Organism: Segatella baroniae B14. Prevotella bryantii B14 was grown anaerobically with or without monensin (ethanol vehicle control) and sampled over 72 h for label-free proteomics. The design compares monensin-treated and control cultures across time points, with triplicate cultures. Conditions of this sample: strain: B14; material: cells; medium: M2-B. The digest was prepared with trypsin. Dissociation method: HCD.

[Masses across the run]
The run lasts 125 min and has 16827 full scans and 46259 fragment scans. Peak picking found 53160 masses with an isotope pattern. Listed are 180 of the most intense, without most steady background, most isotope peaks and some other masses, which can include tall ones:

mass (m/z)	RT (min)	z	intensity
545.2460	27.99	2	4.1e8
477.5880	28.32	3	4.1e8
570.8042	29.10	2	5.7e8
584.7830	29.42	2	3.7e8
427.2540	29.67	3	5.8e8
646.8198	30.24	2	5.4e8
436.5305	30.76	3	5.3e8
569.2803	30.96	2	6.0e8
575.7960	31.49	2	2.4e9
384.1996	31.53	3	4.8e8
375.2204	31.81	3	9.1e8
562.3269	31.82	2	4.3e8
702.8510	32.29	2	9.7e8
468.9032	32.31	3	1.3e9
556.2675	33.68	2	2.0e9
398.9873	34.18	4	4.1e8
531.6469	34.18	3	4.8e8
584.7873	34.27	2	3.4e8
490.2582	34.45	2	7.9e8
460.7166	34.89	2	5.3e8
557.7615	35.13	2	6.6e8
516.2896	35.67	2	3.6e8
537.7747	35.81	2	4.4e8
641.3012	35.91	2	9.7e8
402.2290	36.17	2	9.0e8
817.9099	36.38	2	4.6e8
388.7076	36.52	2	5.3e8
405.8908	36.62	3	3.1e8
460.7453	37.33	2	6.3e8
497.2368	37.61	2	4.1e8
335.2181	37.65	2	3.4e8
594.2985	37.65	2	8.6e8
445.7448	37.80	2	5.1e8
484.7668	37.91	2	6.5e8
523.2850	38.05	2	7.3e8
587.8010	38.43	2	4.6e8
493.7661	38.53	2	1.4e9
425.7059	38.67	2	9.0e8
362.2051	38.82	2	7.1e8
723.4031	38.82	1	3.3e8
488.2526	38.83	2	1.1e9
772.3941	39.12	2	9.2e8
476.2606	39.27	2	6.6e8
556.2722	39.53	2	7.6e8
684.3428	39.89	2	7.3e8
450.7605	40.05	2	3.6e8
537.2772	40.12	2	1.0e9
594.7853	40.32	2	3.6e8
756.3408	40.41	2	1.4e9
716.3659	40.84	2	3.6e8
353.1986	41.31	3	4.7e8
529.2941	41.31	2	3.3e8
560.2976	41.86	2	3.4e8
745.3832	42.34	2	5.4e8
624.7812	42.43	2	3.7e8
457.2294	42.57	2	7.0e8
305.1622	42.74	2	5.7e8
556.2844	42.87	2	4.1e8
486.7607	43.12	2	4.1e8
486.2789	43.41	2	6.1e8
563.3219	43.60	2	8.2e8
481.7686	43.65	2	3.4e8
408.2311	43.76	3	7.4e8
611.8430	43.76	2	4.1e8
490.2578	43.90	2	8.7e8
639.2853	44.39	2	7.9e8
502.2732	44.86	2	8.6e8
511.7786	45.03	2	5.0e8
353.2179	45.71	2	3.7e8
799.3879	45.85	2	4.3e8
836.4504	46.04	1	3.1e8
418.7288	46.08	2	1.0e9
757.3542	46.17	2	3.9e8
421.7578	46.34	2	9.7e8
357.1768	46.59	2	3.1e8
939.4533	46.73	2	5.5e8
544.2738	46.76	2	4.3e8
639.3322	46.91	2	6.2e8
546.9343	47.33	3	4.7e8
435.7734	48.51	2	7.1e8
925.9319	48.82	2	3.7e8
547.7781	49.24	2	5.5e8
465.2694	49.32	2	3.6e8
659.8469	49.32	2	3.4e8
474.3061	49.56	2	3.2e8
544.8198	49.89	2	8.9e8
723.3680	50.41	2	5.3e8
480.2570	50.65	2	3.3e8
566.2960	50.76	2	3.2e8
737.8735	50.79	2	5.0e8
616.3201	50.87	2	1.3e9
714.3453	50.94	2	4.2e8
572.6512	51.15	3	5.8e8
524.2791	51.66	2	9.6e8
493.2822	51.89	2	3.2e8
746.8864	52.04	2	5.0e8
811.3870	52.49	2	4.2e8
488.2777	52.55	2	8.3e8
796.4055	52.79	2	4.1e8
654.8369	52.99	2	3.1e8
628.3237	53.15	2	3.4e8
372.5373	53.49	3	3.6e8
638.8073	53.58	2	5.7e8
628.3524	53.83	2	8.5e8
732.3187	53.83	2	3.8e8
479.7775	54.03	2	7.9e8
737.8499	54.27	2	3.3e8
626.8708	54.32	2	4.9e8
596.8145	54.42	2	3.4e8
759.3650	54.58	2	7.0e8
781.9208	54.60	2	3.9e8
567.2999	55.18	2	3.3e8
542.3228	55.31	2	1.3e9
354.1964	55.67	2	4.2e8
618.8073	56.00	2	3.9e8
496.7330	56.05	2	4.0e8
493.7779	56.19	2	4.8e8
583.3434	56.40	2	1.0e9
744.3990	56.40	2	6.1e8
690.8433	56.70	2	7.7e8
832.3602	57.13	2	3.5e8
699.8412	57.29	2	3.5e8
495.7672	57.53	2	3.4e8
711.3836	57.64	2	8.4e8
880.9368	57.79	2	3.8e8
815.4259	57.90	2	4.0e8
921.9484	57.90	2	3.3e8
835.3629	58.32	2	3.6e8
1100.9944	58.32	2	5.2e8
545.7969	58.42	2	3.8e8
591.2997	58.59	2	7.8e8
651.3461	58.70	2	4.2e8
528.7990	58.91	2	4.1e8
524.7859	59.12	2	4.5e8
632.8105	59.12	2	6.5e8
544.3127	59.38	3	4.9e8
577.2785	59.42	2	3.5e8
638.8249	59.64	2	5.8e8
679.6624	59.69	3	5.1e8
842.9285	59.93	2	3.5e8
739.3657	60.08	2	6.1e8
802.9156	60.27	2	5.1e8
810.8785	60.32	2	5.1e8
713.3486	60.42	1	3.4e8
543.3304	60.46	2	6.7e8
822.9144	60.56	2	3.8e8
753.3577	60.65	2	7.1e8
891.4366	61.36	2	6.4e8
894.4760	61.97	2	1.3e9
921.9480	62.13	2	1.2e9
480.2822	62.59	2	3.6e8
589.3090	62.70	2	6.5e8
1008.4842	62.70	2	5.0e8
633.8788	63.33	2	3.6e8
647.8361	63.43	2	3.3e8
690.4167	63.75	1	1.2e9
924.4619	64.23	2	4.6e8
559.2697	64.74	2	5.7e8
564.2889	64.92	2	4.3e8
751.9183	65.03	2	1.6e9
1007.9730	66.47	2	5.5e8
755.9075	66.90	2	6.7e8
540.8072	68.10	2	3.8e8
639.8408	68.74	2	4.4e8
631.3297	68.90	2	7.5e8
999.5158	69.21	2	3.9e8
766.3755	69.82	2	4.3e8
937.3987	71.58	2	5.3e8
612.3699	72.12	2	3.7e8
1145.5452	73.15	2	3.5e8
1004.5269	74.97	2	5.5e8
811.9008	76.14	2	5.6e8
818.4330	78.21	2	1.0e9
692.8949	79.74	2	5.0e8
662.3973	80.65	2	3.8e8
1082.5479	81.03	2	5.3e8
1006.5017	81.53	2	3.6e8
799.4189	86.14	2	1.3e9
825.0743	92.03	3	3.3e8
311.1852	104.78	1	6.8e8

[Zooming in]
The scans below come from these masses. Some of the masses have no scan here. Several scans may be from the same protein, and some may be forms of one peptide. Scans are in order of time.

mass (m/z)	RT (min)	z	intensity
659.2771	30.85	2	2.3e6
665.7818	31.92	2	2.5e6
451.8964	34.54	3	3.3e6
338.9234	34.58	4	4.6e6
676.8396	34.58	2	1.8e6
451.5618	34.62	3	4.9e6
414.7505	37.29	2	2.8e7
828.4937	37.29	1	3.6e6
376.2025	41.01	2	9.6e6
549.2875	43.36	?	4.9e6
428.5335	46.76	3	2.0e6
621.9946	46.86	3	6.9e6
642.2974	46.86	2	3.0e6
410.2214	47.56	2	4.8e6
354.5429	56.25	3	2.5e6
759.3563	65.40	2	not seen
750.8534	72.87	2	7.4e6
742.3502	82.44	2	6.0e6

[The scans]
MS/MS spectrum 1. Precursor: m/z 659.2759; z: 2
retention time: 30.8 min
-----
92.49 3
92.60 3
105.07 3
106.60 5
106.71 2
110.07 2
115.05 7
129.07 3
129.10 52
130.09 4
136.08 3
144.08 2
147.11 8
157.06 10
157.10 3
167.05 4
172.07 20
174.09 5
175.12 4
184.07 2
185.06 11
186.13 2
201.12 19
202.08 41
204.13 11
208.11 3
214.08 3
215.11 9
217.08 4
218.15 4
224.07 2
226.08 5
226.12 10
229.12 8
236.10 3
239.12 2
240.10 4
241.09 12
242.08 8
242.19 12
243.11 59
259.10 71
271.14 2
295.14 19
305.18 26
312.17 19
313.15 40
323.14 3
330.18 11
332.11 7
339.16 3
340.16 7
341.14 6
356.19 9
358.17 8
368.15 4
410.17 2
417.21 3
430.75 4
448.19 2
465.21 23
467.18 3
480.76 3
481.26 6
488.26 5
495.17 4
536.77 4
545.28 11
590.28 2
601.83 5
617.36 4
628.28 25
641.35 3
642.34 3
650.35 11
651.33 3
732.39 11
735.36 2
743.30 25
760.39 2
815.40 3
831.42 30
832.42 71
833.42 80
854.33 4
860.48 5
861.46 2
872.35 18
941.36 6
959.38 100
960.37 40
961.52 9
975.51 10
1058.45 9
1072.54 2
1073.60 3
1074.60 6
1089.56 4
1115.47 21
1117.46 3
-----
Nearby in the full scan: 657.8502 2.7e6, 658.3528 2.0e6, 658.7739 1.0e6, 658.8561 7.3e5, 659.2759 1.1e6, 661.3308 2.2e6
Fragment ions: y1 147.11 | y2 204.13 | y3 305.18 | y4 465.21 | y5 628.28 | y6 743.30 | y7 872.35 | y8 959.38 | y9 1058.45 | y10 1115.47 | b2 202.08 | b3 259.10 | b4 358.17 | y1-H2O 129.10 | y1-NH3 130.09 | y2-H2O 186.13 | y4-NH3 448.19 | y7-H2O 854.33 | y8-H2O 941.36 | b2-H2O 184.07 | b2-NH3 185.06 | b3-H2O 241.09 | b3-NH3 242.08 | b4-H2O 340.16 | b4-NH3 341.14 | a2 174.09 | a4 330.18 | internal NGV 271.14 | internal SED 332.11 | internal SEDY 495.17 | Imm-Y 136.08
Peptide candidates:
  SNGVSEDYC[Carbamidomethyl]TGK via the M+1 peak, 99%
From: Uronate isomerase (uxaC, D8DWI0, Segatella baroniae)

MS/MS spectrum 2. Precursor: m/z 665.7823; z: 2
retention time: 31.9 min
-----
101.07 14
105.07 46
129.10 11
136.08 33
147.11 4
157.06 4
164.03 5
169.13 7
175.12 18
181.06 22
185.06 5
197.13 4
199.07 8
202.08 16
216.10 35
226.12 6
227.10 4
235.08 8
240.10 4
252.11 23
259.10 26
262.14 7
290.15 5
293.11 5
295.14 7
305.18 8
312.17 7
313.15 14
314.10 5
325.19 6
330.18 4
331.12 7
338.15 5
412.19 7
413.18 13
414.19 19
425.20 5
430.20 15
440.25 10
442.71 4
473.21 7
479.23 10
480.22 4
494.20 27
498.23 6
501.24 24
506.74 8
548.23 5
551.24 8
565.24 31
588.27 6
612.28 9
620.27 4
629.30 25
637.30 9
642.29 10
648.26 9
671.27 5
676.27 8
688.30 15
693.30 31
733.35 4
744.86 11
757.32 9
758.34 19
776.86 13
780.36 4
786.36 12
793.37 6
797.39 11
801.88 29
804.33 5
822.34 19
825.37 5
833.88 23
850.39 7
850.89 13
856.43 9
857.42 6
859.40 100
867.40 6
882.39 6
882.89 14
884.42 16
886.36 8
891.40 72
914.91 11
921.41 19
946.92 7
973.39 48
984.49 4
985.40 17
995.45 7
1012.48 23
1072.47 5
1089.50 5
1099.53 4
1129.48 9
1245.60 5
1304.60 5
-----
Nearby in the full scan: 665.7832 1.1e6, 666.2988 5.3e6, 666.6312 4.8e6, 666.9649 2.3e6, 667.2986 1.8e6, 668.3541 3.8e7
Fragment ions: y1 147.11 | y3 305.18 | y4 479.23 | y5 642.29 | y6 757.32 | y7 886.36 | y8 973.39 | y9 1072.47 | y10 1129.48 | y10++ 565.24 | b2 202.08 | b3 259.10 | y1-H2O 129.10 | b2-NH3 185.06 | Imm-Y 136.08
Peptide candidates:
  SNGVSEDYC[Propionamide]TGK, 90%
From: Uronate isomerase (uxaC, D8DWI0, Segatella baroniae)

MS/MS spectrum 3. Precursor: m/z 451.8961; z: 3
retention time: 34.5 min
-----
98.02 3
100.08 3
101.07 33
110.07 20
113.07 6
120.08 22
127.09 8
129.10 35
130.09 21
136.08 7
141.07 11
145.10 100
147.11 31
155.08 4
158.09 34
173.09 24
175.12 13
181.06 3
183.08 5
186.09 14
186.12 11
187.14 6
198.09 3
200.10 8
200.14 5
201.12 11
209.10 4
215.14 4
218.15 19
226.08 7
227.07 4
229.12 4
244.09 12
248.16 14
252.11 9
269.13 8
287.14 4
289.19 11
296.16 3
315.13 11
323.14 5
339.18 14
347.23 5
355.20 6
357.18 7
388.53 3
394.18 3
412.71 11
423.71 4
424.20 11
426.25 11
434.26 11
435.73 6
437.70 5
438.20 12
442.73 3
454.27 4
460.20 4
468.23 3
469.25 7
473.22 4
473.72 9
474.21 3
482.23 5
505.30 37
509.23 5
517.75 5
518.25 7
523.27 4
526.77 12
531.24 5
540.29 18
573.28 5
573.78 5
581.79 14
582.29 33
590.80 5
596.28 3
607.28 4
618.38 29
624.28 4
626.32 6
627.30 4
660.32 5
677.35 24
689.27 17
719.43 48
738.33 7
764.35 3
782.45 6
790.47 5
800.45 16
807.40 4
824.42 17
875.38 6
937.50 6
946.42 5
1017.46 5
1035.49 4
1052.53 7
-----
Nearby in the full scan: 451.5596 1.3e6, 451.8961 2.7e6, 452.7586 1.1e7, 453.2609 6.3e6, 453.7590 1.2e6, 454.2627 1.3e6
Fragment ions: y1 147.11 | y2 218.15 | y3 289.19 | y3++ 145.10 | y4 426.25 | y5 540.29 | y6 677.35 | y6++ 339.18 | y7 824.42 | y7++ 412.71 | y8 937.50 | y8++ 469.25 | y9 1052.53 | y9++ 526.77 | y10++ 590.80 | y11++ 626.32 | b2 173.09 | y1-H2O 129.10 | y1-NH3 130.09 | y2-H2O 200.14 | y2-NH3 201.12 | y5-NH3 523.27 | y6-NH3 660.32 | y7-NH3 807.40 | y10-H2O++ 581.79 | y10-NH3++ 582.29 | b2-H2O 155.08 | internal AQ 200.10 | internal HA 209.10 | internal DL 229.12 | internal QD 244.09 | internal HN 252.11 | internal AQD 315.13 | internal QDL 357.18 | internal NHAA 394.18 | Imm-Q 101.07 | Imm-H 110.07 | Imm-F 120.08
Peptide candidates:
  TAQDLFHNHAAK via the M+1 peak, 99%
From: Uronate isomerase (uxaC, D8DWI0, Segatella baroniae)

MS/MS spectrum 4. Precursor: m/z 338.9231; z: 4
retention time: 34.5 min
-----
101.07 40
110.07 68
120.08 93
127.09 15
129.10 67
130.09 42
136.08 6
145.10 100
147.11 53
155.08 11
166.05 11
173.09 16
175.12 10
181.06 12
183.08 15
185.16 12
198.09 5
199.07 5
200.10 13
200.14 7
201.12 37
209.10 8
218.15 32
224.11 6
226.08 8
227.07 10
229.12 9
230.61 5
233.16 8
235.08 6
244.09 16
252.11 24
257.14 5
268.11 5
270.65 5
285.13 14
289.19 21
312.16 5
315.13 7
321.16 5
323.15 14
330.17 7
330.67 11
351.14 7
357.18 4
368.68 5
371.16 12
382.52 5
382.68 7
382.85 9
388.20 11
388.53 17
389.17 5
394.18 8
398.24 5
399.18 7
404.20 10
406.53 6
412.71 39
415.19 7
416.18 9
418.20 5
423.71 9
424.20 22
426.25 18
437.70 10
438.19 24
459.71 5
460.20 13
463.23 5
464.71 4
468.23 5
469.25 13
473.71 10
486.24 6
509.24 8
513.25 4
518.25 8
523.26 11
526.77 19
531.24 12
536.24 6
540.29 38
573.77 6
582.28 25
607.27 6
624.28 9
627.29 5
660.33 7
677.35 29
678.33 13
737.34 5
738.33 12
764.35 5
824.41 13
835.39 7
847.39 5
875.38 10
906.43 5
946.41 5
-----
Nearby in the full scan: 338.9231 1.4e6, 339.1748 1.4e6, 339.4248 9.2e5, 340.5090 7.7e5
Fragment ions: y1 147.11 | y2 218.15 | y3 289.19 | y3++ 145.10 | y4 426.25 | y5 540.29 | y5++ 270.65 | y6 677.35 | y7 824.41 | y7++ 412.71 | y8++ 469.25 | y9++ 526.77 | b2 173.09 | b4 416.18 | y1-H2O 129.10 | y1-NH3 130.09 | y2-H2O 200.14 | y2-NH3 201.12 | y5-NH3 523.26 | y6-NH3 660.33 | y6-NH3++ 330.67 | y7-NH3++ 404.20 | y10-NH3++ 582.28 | b2-H2O 155.08 | internal AQ 200.10 | internal HA 209.10 | internal HN-CO 224.11 | internal DL 229.12 | internal QD 244.09 | internal HN 252.11 | internal FH-CO 257.14 | internal FH 285.13 | internal AQD 315.13 | internal NHA 323.15 | internal QDL 357.18 | internal HNH 389.17 | internal NHAA 394.18 | internal FHN 399.18 | internal HNHA 460.20 | internal DLFH 513.25 | internal FHNH 536.24 | Imm-Q 101.07 | Imm-H 110.07 | Imm-F 120.08
Peptide candidates:
  TAQDLFHNHAAK, 99%
From: Uronate isomerase (uxaC, D8DWI0, Segatella baroniae)

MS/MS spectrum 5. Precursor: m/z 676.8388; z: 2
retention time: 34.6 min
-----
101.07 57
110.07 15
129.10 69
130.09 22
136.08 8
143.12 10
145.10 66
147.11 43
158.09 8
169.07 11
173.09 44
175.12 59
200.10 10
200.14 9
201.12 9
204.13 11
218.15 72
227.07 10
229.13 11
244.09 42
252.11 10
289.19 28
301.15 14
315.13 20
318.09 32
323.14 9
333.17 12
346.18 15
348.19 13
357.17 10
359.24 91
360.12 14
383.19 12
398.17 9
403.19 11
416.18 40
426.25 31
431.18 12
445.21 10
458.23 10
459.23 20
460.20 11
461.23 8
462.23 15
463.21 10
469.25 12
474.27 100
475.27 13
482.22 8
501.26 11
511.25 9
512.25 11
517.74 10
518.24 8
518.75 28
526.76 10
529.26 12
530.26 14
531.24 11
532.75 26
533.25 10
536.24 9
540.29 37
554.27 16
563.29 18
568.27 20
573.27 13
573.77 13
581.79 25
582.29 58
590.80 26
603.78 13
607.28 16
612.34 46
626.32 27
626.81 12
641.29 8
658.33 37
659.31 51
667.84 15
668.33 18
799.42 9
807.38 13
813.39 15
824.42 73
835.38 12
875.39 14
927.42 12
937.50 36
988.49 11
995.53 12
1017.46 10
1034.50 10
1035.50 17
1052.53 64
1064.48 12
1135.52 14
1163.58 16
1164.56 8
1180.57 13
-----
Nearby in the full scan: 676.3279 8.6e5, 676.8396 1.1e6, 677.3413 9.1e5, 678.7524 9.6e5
The same neutral mass as scan 4, at another charge and at about the same time. The peaks in common include that scan's y1, y2, y3, y4, y5, y7, y8++ and y9++.
Fragment ions: y1 147.11 | y2 218.15 | y3 289.19 | y4 426.25 | y5 540.29 | y7 824.42 | y8 937.50 | y8++ 469.25 | y9 1052.53 | y9++ 526.76 | y10 1180.57 | y10++ 590.80 | y11++ 626.32 | b2 173.09 | b3 301.15 | b4 416.18 | b5 529.26 | b7 813.39 | b8 927.42 | b9 1064.48 | b9++ 532.75 | b10 1135.52 | b10++ 568.27 | b11++ 603.78 | y1-H2O 129.10 | y1-NH3 130.09 | y2-H2O 200.14 | y2-NH3 201.12 | y7-NH3 807.38 | y9-NH3 1035.50 | y10-NH3 1163.58 | y10-H2O++ 581.79 | y10-NH3++ 582.29 | b4-H2O 398.17 | b5-H2O 511.25 | b6-H2O 658.33 | b6-NH3 659.31 | a2 145.10 | prec-H2O++ 667.84 | prec-NH3++ 668.33 | internal AQ 200.10 | internal QD 244.09 | internal HN 252.11 | internal AQD 315.13 | internal NHA 323.14 | internal QDL 357.17 | internal HNHA 460.20 | internal FHNH 536.24 | Imm-Q 101.07 | Imm-H 110.07
Peptide candidates:
  TAQDLFHNHAAK, 99%
From: Uronate isomerase (uxaC, D8DWI0, Segatella baroniae)

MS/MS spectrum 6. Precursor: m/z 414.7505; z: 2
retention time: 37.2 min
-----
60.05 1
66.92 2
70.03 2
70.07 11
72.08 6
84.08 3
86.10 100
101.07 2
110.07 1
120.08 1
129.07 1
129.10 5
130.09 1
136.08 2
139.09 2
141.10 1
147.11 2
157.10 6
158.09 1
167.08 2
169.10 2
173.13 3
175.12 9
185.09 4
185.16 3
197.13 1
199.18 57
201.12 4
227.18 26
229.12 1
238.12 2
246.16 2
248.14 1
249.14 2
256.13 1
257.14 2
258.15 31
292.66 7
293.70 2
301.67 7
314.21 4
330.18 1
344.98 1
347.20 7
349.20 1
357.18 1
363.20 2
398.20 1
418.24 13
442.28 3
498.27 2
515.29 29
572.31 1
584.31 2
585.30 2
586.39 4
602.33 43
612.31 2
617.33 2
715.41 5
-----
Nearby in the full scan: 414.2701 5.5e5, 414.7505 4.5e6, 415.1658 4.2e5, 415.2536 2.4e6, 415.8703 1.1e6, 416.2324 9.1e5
Fragment ions: y1 175.12 | y2 246.16 | y3 347.20 | y4 418.24 | y5 515.29 | y5++ 258.15 | y6 602.33 | y6++ 301.67 | y7 715.41 | b2 227.18 | b3 314.21 | y1-NH3 158.09 | y3-NH3 330.18 | y5-NH3 498.27 | y5-H2O++ 249.14 | y6-H2O 584.31 | y6-NH3 585.30 | y6-H2O++ 292.66 | y7-H2O++ 349.20 | a2 199.18 | internal PA-CO 141.10 | internal SP-CO 157.10 | internal SP-H2O 167.08 | internal PA 169.10 | internal LS-CO 173.13 | internal SP 185.09 | internal LS 201.12 | internal SPA-H2O 238.12 | internal SPA 256.13 | internal SPAT 357.18 | Imm-S 60.05 | Imm-P 70.07 | Imm-L/I 86.10
Peptide candidates:
  LLSPATAR, 99%
From: Uronate isomerase (uxaC, D8DWI0, Segatella baroniae)

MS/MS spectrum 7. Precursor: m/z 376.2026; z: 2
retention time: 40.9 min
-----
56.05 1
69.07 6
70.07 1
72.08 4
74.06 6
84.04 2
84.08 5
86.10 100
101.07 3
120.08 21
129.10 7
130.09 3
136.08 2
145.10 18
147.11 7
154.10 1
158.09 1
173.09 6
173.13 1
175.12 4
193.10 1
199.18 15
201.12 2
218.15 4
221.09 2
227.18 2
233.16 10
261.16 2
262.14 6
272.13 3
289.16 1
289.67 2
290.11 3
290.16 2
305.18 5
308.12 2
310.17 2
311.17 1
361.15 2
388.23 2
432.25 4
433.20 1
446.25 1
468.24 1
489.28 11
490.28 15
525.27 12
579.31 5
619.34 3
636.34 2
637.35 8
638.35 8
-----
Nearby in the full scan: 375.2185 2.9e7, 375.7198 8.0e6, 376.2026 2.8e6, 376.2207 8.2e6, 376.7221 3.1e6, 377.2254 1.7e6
Fragment ions: y1 147.11 | y2 262.14 | y4 432.25 | y5 579.31 | y5++ 290.16 | b2 173.09 | y1-H2O 129.10 | y1-NH3 130.09 | a1 74.06 | a2 145.10 | Imm-K-NH3 84.08 | Imm-L/I 86.10 | Imm-F 120.08
Peptide candidates:
  TAFGIDK, 85%
From: Uronate isomerase (uxaC, D8DWI0, Segatella baroniae)
Another precursor seems to contribute: ILGYSAK [z=2] - y2 218.15 | b2 227.18 | y3 305.18 | y4 468.24 | y5 525.27 | y6 638.35

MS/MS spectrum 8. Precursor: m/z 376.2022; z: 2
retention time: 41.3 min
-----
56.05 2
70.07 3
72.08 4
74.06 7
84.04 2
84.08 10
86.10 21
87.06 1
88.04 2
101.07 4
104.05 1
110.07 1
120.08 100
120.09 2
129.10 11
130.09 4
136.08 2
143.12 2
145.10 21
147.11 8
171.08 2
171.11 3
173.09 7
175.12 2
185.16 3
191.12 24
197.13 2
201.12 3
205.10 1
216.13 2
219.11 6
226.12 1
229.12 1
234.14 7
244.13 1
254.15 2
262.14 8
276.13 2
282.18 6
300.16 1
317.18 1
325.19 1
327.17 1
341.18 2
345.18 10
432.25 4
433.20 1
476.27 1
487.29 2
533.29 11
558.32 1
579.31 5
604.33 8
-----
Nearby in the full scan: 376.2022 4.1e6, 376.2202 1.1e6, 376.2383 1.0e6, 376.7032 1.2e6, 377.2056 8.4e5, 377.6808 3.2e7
The same precursor as scan 7 and at about the same time. Recurring here: that scan's b2, y1, y2, y4 and y5.
Fragment ions: y1 147.11 | y2 262.14 | y4 432.25 | y5 579.31 | b2 173.09 | y1-H2O 129.10 | y1-NH3 130.09 | y2-H2O 244.13 | a1 74.06 | a2 145.10 | internal GI-CO 143.12 | internal GI 171.11 | internal AF-CO 191.12 | internal ID-CO 201.12 | internal FG 205.10 | internal AF 219.11 | internal ID 229.12 | internal AFG 276.13 | Imm-K-NH3 84.08 | Imm-L/I 86.10 | Imm-D 88.04 | Imm-F 120.08
Peptide candidates:
  TAFGIDK, 90%
From: Uronate isomerase (uxaC, D8DWI0, Segatella baroniae)

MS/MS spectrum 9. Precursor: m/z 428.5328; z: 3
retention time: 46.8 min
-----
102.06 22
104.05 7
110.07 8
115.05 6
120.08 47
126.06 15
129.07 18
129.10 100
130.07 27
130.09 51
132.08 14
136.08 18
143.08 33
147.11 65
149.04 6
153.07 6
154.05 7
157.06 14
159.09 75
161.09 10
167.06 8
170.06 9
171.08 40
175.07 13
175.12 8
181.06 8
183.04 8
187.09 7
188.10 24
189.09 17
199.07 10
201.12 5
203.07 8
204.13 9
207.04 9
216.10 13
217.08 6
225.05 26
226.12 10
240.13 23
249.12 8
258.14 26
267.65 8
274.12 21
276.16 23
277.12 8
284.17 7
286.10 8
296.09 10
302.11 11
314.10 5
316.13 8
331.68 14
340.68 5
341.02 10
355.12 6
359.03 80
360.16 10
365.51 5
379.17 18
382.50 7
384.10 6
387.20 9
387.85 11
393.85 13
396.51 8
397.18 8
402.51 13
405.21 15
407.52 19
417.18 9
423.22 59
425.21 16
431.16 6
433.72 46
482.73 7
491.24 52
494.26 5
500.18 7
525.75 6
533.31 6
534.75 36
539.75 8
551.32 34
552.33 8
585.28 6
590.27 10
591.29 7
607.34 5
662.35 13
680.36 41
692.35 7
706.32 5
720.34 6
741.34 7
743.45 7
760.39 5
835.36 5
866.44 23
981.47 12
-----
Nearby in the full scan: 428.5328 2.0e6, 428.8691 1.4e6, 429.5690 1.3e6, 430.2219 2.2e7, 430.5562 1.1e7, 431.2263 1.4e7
Fragment ions: y1 147.11 | y2 276.16 | y3 423.22 | y4 551.32 | y5 680.36 | y5++ 340.68 | y6 866.44 | y6++ 433.72 | y7 981.47 | y7++ 491.24 | y8++ 534.75 | y9++ 585.28 | b2 216.10 | y1-H2O 129.10 | y1-NH3 130.09 | y2-H2O 258.14 | y3-H2O 405.21 | y4-H2O 533.31 | y4-NH3++ 267.65 | y5-H2O 662.35 | y5-H2O++ 331.68 | y6-NH3++ 425.21 | y7-NH3++ 482.73 | y8-H2O++ 525.75 | b2-NH3 199.07 | b3-NH3 286.10 | a2 188.10 | internal TS-CO 161.09 | internal TS-H2O 171.08 | internal SD-CO 175.07 | internal TS 189.09 | internal SD 203.07 | internal FE-CO 249.12 | internal DW-CO 274.12 | internal FE 277.12 | internal DW 302.11 | internal WE 316.13 | internal DWE 431.16 | internal WEKF 591.29 | Imm-E 102.06 | Imm-F 120.08 | Imm-W 159.09
Peptide candidates:
  NTSDWEKFEK, 99%
From: Uronate isomerase (uxaC, D8DWI0, Segatella baroniae)

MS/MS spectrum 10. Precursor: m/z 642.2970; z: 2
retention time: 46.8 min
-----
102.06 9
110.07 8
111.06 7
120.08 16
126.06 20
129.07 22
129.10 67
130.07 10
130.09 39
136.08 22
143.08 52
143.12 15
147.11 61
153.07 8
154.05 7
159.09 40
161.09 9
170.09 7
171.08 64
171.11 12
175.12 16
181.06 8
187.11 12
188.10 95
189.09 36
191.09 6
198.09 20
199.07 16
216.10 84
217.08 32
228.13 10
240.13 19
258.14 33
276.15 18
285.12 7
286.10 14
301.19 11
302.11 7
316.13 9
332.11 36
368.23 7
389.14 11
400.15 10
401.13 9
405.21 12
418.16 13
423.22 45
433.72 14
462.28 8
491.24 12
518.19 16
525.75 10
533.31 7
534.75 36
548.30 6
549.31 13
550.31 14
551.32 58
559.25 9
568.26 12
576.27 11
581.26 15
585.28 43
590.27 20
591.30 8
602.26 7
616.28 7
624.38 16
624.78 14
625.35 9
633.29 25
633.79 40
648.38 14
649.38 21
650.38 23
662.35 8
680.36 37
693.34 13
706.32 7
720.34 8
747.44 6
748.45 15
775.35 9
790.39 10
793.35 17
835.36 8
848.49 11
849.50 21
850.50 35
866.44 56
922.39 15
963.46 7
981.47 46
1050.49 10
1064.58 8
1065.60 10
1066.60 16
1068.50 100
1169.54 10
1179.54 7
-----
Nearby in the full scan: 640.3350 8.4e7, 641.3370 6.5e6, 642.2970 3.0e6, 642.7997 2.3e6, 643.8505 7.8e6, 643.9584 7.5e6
The same neutral mass as scan 9, in a different charge state and at about the same time. Recurring here: that scan's y4, y5, y6, y6++, y7, y7++, y8++ and y9++.
Fragment ions: y1 147.11 | y2 276.15 | y3 423.22 | y4 551.32 | y5 680.36 | y6 866.44 | y6++ 433.72 | y7 981.47 | y7++ 491.24 | y8 1068.50 | y8++ 534.75 | y9 1169.54 | y9++ 585.28 | b2 216.10 | b4 418.16 | y1-H2O 129.10 | y1-NH3 130.09 | y2-H2O 258.14 | y3-H2O 405.21 | y4-H2O 533.31 | y5-H2O 662.35 | y7-H2O 963.46 | y8-H2O 1050.49 | y8-H2O++ 525.75 | y9-H2O++ 576.27 | b2-H2O 198.09 | b2-NH3 199.07 | b3-H2O 285.12 | b3-NH3 286.10 | b4-H2O 400.15 | b4-NH3 401.13 | a2 188.10 | prec-H2O++ 633.29 | prec-NH3++ 633.79 | internal TS-CO 161.09 | internal TS-H2O 171.08 | internal TS 189.09 | internal DW 302.11 | internal WE 316.13 | internal SDW 389.14 | internal SDWE 518.19 | internal DWEK 559.25 | internal WEKF 591.30 | Imm-E 102.06 | Imm-F 120.08 | Imm-W 159.09
Peptide candidates:
  NTSDWEKFEK, 99%
From: Uronate isomerase (uxaC, D8DWI0, Segatella baroniae)

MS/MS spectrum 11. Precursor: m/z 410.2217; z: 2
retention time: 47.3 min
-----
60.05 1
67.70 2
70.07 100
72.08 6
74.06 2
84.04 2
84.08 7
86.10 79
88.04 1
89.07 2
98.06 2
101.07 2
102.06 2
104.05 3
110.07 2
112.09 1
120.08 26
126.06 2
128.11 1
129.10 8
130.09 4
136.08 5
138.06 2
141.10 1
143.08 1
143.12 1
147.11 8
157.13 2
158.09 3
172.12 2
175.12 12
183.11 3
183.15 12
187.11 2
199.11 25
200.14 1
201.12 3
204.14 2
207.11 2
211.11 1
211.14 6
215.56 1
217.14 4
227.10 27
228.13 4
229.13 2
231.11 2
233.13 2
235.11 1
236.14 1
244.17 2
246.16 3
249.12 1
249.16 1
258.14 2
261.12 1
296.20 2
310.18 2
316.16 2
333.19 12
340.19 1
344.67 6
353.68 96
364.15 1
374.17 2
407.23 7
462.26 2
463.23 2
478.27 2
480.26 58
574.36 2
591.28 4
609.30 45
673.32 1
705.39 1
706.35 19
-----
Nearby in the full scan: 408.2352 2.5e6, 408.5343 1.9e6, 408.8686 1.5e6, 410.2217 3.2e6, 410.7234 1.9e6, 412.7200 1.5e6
Fragment ions: y1 175.12 | y2 246.16 | y3 333.19 | y4 480.26 | y5 609.30 | y6 706.35 | y6++ 353.68 | b2 211.14 | b3 340.19 | y1-NH3 158.09 | y2-NH3 229.13 | y3-NH3 316.16 | y4-NH3 463.23 | y6-H2O++ 344.67 | a2 183.15 | internal PE-CO 199.11 | internal FS-CO 207.11 | internal PE 227.10 | internal FS 235.11 | internal EFS 364.15 | internal PEF 374.17 | Imm-S 60.05 | Imm-P 70.07 | Imm-E-H2O 84.04 | Imm-L/I 86.10 | Imm-E 102.06 | Imm-R-NH3 112.09 | Imm-F 120.08
Peptide candidates:
  LPEFSAR, 99%
From: Uronate isomerase (uxaC, D8DWI0, Segatella baroniae)

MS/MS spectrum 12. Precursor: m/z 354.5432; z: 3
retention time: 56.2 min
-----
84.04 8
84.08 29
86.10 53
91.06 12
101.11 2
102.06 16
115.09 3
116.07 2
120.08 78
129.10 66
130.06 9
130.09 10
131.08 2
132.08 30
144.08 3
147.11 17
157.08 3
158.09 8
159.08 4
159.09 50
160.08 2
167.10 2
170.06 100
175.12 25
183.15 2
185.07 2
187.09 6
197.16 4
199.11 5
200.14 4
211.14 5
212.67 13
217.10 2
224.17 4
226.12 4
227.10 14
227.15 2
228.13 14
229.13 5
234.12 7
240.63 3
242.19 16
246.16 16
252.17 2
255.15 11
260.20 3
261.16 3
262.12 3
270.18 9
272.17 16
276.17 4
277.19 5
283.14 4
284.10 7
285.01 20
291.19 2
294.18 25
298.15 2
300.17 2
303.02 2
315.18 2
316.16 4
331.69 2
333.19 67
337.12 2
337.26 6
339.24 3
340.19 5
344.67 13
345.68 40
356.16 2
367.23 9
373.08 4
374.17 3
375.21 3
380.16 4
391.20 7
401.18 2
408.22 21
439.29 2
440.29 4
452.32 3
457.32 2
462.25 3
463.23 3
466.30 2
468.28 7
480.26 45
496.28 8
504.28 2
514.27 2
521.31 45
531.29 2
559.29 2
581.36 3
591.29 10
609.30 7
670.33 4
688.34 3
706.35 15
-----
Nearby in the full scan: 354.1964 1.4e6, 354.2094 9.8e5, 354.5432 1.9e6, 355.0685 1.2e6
Fragment ions: y1 175.12 | y2 246.16 | y3 333.19 | y3++ 167.10 | y4 480.26 | y4++ 240.63 | y5 609.30 | y6 706.35 | b2 242.19 | b4 452.32 | b5 581.36 | b5++ 291.19 | y1-NH3 158.09 | y2-NH3 229.13 | y3-H2O 315.18 | y3-NH3 316.16 | y4-H2O 462.25 | y4-NH3 463.23 | y5-H2O 591.29 | y6-H2O 688.34 | y6-H2O++ 344.67 | b2-H2O 224.17 | b3-H2O 337.26 | internal KLP 339.24 | internal LPE 340.19 | internal PEF-H2O 356.16 | internal PEF 374.17 | internal KLPE 468.28 | Imm-E-H2O 84.04 | Imm-K-NH3 84.08 | Imm-L/I 86.10 | Imm-K 101.11 | Imm-E 102.06 | Imm-F 120.08
Peptide candidates:
  LKLPEFSAR via the M+1 peak, 99%
From: Uronate isomerase (uxaC, D8DWI0, Segatella baroniae)

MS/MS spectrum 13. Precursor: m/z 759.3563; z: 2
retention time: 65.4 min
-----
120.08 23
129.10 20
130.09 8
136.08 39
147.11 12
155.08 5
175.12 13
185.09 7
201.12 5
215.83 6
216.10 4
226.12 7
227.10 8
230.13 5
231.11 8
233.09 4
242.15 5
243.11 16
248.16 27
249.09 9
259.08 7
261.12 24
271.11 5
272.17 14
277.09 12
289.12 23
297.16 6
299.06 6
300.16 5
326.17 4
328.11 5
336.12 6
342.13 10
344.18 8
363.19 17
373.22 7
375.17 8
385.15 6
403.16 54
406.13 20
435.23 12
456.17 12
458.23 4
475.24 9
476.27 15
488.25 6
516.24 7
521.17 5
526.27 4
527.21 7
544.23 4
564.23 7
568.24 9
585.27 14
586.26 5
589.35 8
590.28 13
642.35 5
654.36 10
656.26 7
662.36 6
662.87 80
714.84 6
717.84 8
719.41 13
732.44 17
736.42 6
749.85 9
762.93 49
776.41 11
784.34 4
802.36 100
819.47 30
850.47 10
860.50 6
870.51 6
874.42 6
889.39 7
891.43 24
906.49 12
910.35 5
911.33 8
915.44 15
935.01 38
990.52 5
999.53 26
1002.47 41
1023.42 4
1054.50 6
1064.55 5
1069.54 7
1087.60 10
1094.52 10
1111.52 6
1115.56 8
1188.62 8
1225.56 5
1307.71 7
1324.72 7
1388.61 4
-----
Fragment ions: y1 147.11 | y2 248.16 | y3 363.19 | y4 476.27 | y5 589.35 | y6 736.42 | y7 850.47 | y9 1094.52 | y1-H2O 129.10 | y1-NH3 130.09 | y6-NH3 719.41 | b4-NH3 521.17 | b7-H2O 910.35 | b7-NH3 911.33 | b8-H2O 1023.42 | prec-H2O++ 749.85 | Imm-F 120.08
Peptide candidates:
  QFM[Oxidation]DENFLLDTK via the M+1 peak, 90%
From: Uronate isomerase (uxaC, D8DWI0, Segatella baroniae)

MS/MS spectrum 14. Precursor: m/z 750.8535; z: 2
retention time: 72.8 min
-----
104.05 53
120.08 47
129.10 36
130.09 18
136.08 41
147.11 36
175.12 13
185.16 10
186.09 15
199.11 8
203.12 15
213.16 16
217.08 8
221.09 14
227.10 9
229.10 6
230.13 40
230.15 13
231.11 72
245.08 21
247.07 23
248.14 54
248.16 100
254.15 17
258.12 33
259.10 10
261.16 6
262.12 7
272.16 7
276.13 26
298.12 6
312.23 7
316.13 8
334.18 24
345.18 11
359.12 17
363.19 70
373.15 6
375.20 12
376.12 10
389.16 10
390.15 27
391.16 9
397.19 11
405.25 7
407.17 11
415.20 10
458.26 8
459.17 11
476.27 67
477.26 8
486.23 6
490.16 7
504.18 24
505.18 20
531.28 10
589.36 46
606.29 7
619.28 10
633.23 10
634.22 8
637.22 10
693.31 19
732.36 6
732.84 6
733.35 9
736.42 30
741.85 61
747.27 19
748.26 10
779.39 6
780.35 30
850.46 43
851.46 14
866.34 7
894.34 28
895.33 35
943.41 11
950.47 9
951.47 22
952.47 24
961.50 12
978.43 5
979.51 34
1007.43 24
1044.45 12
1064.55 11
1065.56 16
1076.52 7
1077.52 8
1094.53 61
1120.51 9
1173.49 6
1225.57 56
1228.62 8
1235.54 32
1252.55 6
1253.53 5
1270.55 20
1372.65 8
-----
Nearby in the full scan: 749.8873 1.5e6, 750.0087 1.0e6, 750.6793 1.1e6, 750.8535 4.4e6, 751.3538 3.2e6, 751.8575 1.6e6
Fragment ions: y1 147.11 | y2 248.16 | y3 363.19 | y4 476.27 | y5 589.36 | y6 736.42 | y7 850.46 | y8 979.51 | y9 1094.53 | y10 1225.57 | y11 1372.65 | b2 276.13 | b3 407.17 | y1-H2O 129.10 | y1-NH3 130.09 | y2-H2O 230.15 | y3-H2O 345.18 | y4-H2O 458.26 | y8-H2O 961.50 | y9-H2O 1076.52 | b2-H2O 258.12 | b2-NH3 259.10 | b3-H2O 389.16 | b3-NH3 390.15 | b4-NH3 505.18 | b5-H2O 633.23 | b5-NH3 634.22 | b6-H2O 747.27 | b6-NH3 748.26 | b7-H2O 894.34 | b7-NH3 895.33 | b8-H2O 1007.43 | b9-H2O 1120.51 | b10-H2O 1235.54 | a2 248.14 | prec-H2O++ 741.85 | internal DT 217.08 | internal DE 245.08 | internal MD 247.07 | internal FL 261.16 | internal NF 262.12 | internal DEN 359.12 | internal NFL 375.20 | internal MDE 376.12 | internal MDEN 490.16 | Imm-M 104.05 | Imm-F 120.08 | y9-H2O M+1 1077.52
Peptide candidates:
  QFMDENFLLDTK, 99%
From: Uronate isomerase (uxaC, D8DWI0, Segatella baroniae)
Another precursor seems to contribute: YGLVPMSVMPETYSSENTSR [z=3] - y1 175.12 | b2 221.09 | b3 334.18 | y6 693.31 | y7 780.35 | y8 943.41 | y9 1044.45 | y11 1270.55

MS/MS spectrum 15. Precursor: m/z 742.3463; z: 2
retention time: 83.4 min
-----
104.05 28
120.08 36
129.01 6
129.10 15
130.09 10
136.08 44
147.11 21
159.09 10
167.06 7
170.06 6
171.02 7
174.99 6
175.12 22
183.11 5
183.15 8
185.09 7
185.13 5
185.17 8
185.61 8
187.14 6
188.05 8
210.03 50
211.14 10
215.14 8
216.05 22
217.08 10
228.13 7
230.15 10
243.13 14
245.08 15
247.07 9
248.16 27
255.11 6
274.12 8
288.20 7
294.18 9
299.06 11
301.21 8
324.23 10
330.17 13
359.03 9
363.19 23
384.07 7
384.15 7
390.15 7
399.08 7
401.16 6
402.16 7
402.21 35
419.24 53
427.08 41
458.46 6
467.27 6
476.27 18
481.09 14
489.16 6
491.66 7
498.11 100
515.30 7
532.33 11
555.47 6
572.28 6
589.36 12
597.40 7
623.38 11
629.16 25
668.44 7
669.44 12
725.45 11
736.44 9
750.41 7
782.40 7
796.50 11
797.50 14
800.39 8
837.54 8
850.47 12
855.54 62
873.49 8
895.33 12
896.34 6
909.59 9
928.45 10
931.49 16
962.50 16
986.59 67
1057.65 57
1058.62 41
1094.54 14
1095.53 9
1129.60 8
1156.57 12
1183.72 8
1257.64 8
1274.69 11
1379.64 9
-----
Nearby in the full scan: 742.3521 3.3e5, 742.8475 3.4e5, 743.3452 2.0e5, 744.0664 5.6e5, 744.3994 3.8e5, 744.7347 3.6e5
Compared with scan 14, this peptide measures about 17.01 Da lighter. The peaks in common include scan 14's y1, y2, y3, y4, y5, y7 and y9. Shifted by that mass: that scan's b3 to 390.15.
Fragment ions: y1 147.11 | y2 248.16 | y3 363.19 | y4 476.27 | y5 589.36 | y7 850.47 | y9 1094.54 | b3 390.15 | b7 895.33 | y1-H2O 129.10 | y1-NH3 130.09 | y2-H2O 230.15 | Imm-M 104.05 | Imm-F 120.08
Peptide candidates:
  [Gln->pyro-Glu]-QFMDENFLLDTK, 90%
From: Uronate isomerase (uxaC, D8DWI0, Segatella baroniae)

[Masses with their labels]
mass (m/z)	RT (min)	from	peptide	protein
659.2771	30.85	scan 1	SNGVSEDYC[Carbamidomethyl]TGK via the M+1 peak	uxaC
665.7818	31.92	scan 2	SNGVSEDYC[Propionamide]TGK	uxaC
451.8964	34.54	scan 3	TAQDLFHNHAAK via the M+1 peak	uxaC
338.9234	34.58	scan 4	TAQDLFHNHAAK	uxaC
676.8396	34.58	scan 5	TAQDLFHNHAAK	uxaC
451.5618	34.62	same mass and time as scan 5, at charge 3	TAQDLFHNHAAK	uxaC
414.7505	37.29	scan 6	LLSPATAR	uxaC
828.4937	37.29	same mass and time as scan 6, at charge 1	LLSPATAR	uxaC
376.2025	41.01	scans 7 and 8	TAFGIDK	uxaC
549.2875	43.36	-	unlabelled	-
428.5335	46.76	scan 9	NTSDWEKFEK	uxaC
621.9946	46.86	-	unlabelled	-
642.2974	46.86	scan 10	NTSDWEKFEK	uxaC
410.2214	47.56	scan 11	LPEFSAR	uxaC
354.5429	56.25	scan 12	LKLPEFSAR via the M+1 peak	uxaC
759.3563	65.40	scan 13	QFM[Oxidation]DENFLLDTK via the M+1 peak	uxaC
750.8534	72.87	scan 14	QFMDENFLLDTK	uxaC
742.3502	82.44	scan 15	[Gln->pyro-Glu]-QFMDENFLLDTK	uxaC

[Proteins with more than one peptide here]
- Scans 1, 2, 3, 4, 5, 6, 7, 8, 9, 10, 11, 12, 13, 14 and 15: 8 peptides of Uronate isomerase (uxaC, D8DWI0, Segatella baroniae). These scans cover residues 3-26, 67-88, 111-125 and 135-143 of its 467 residues.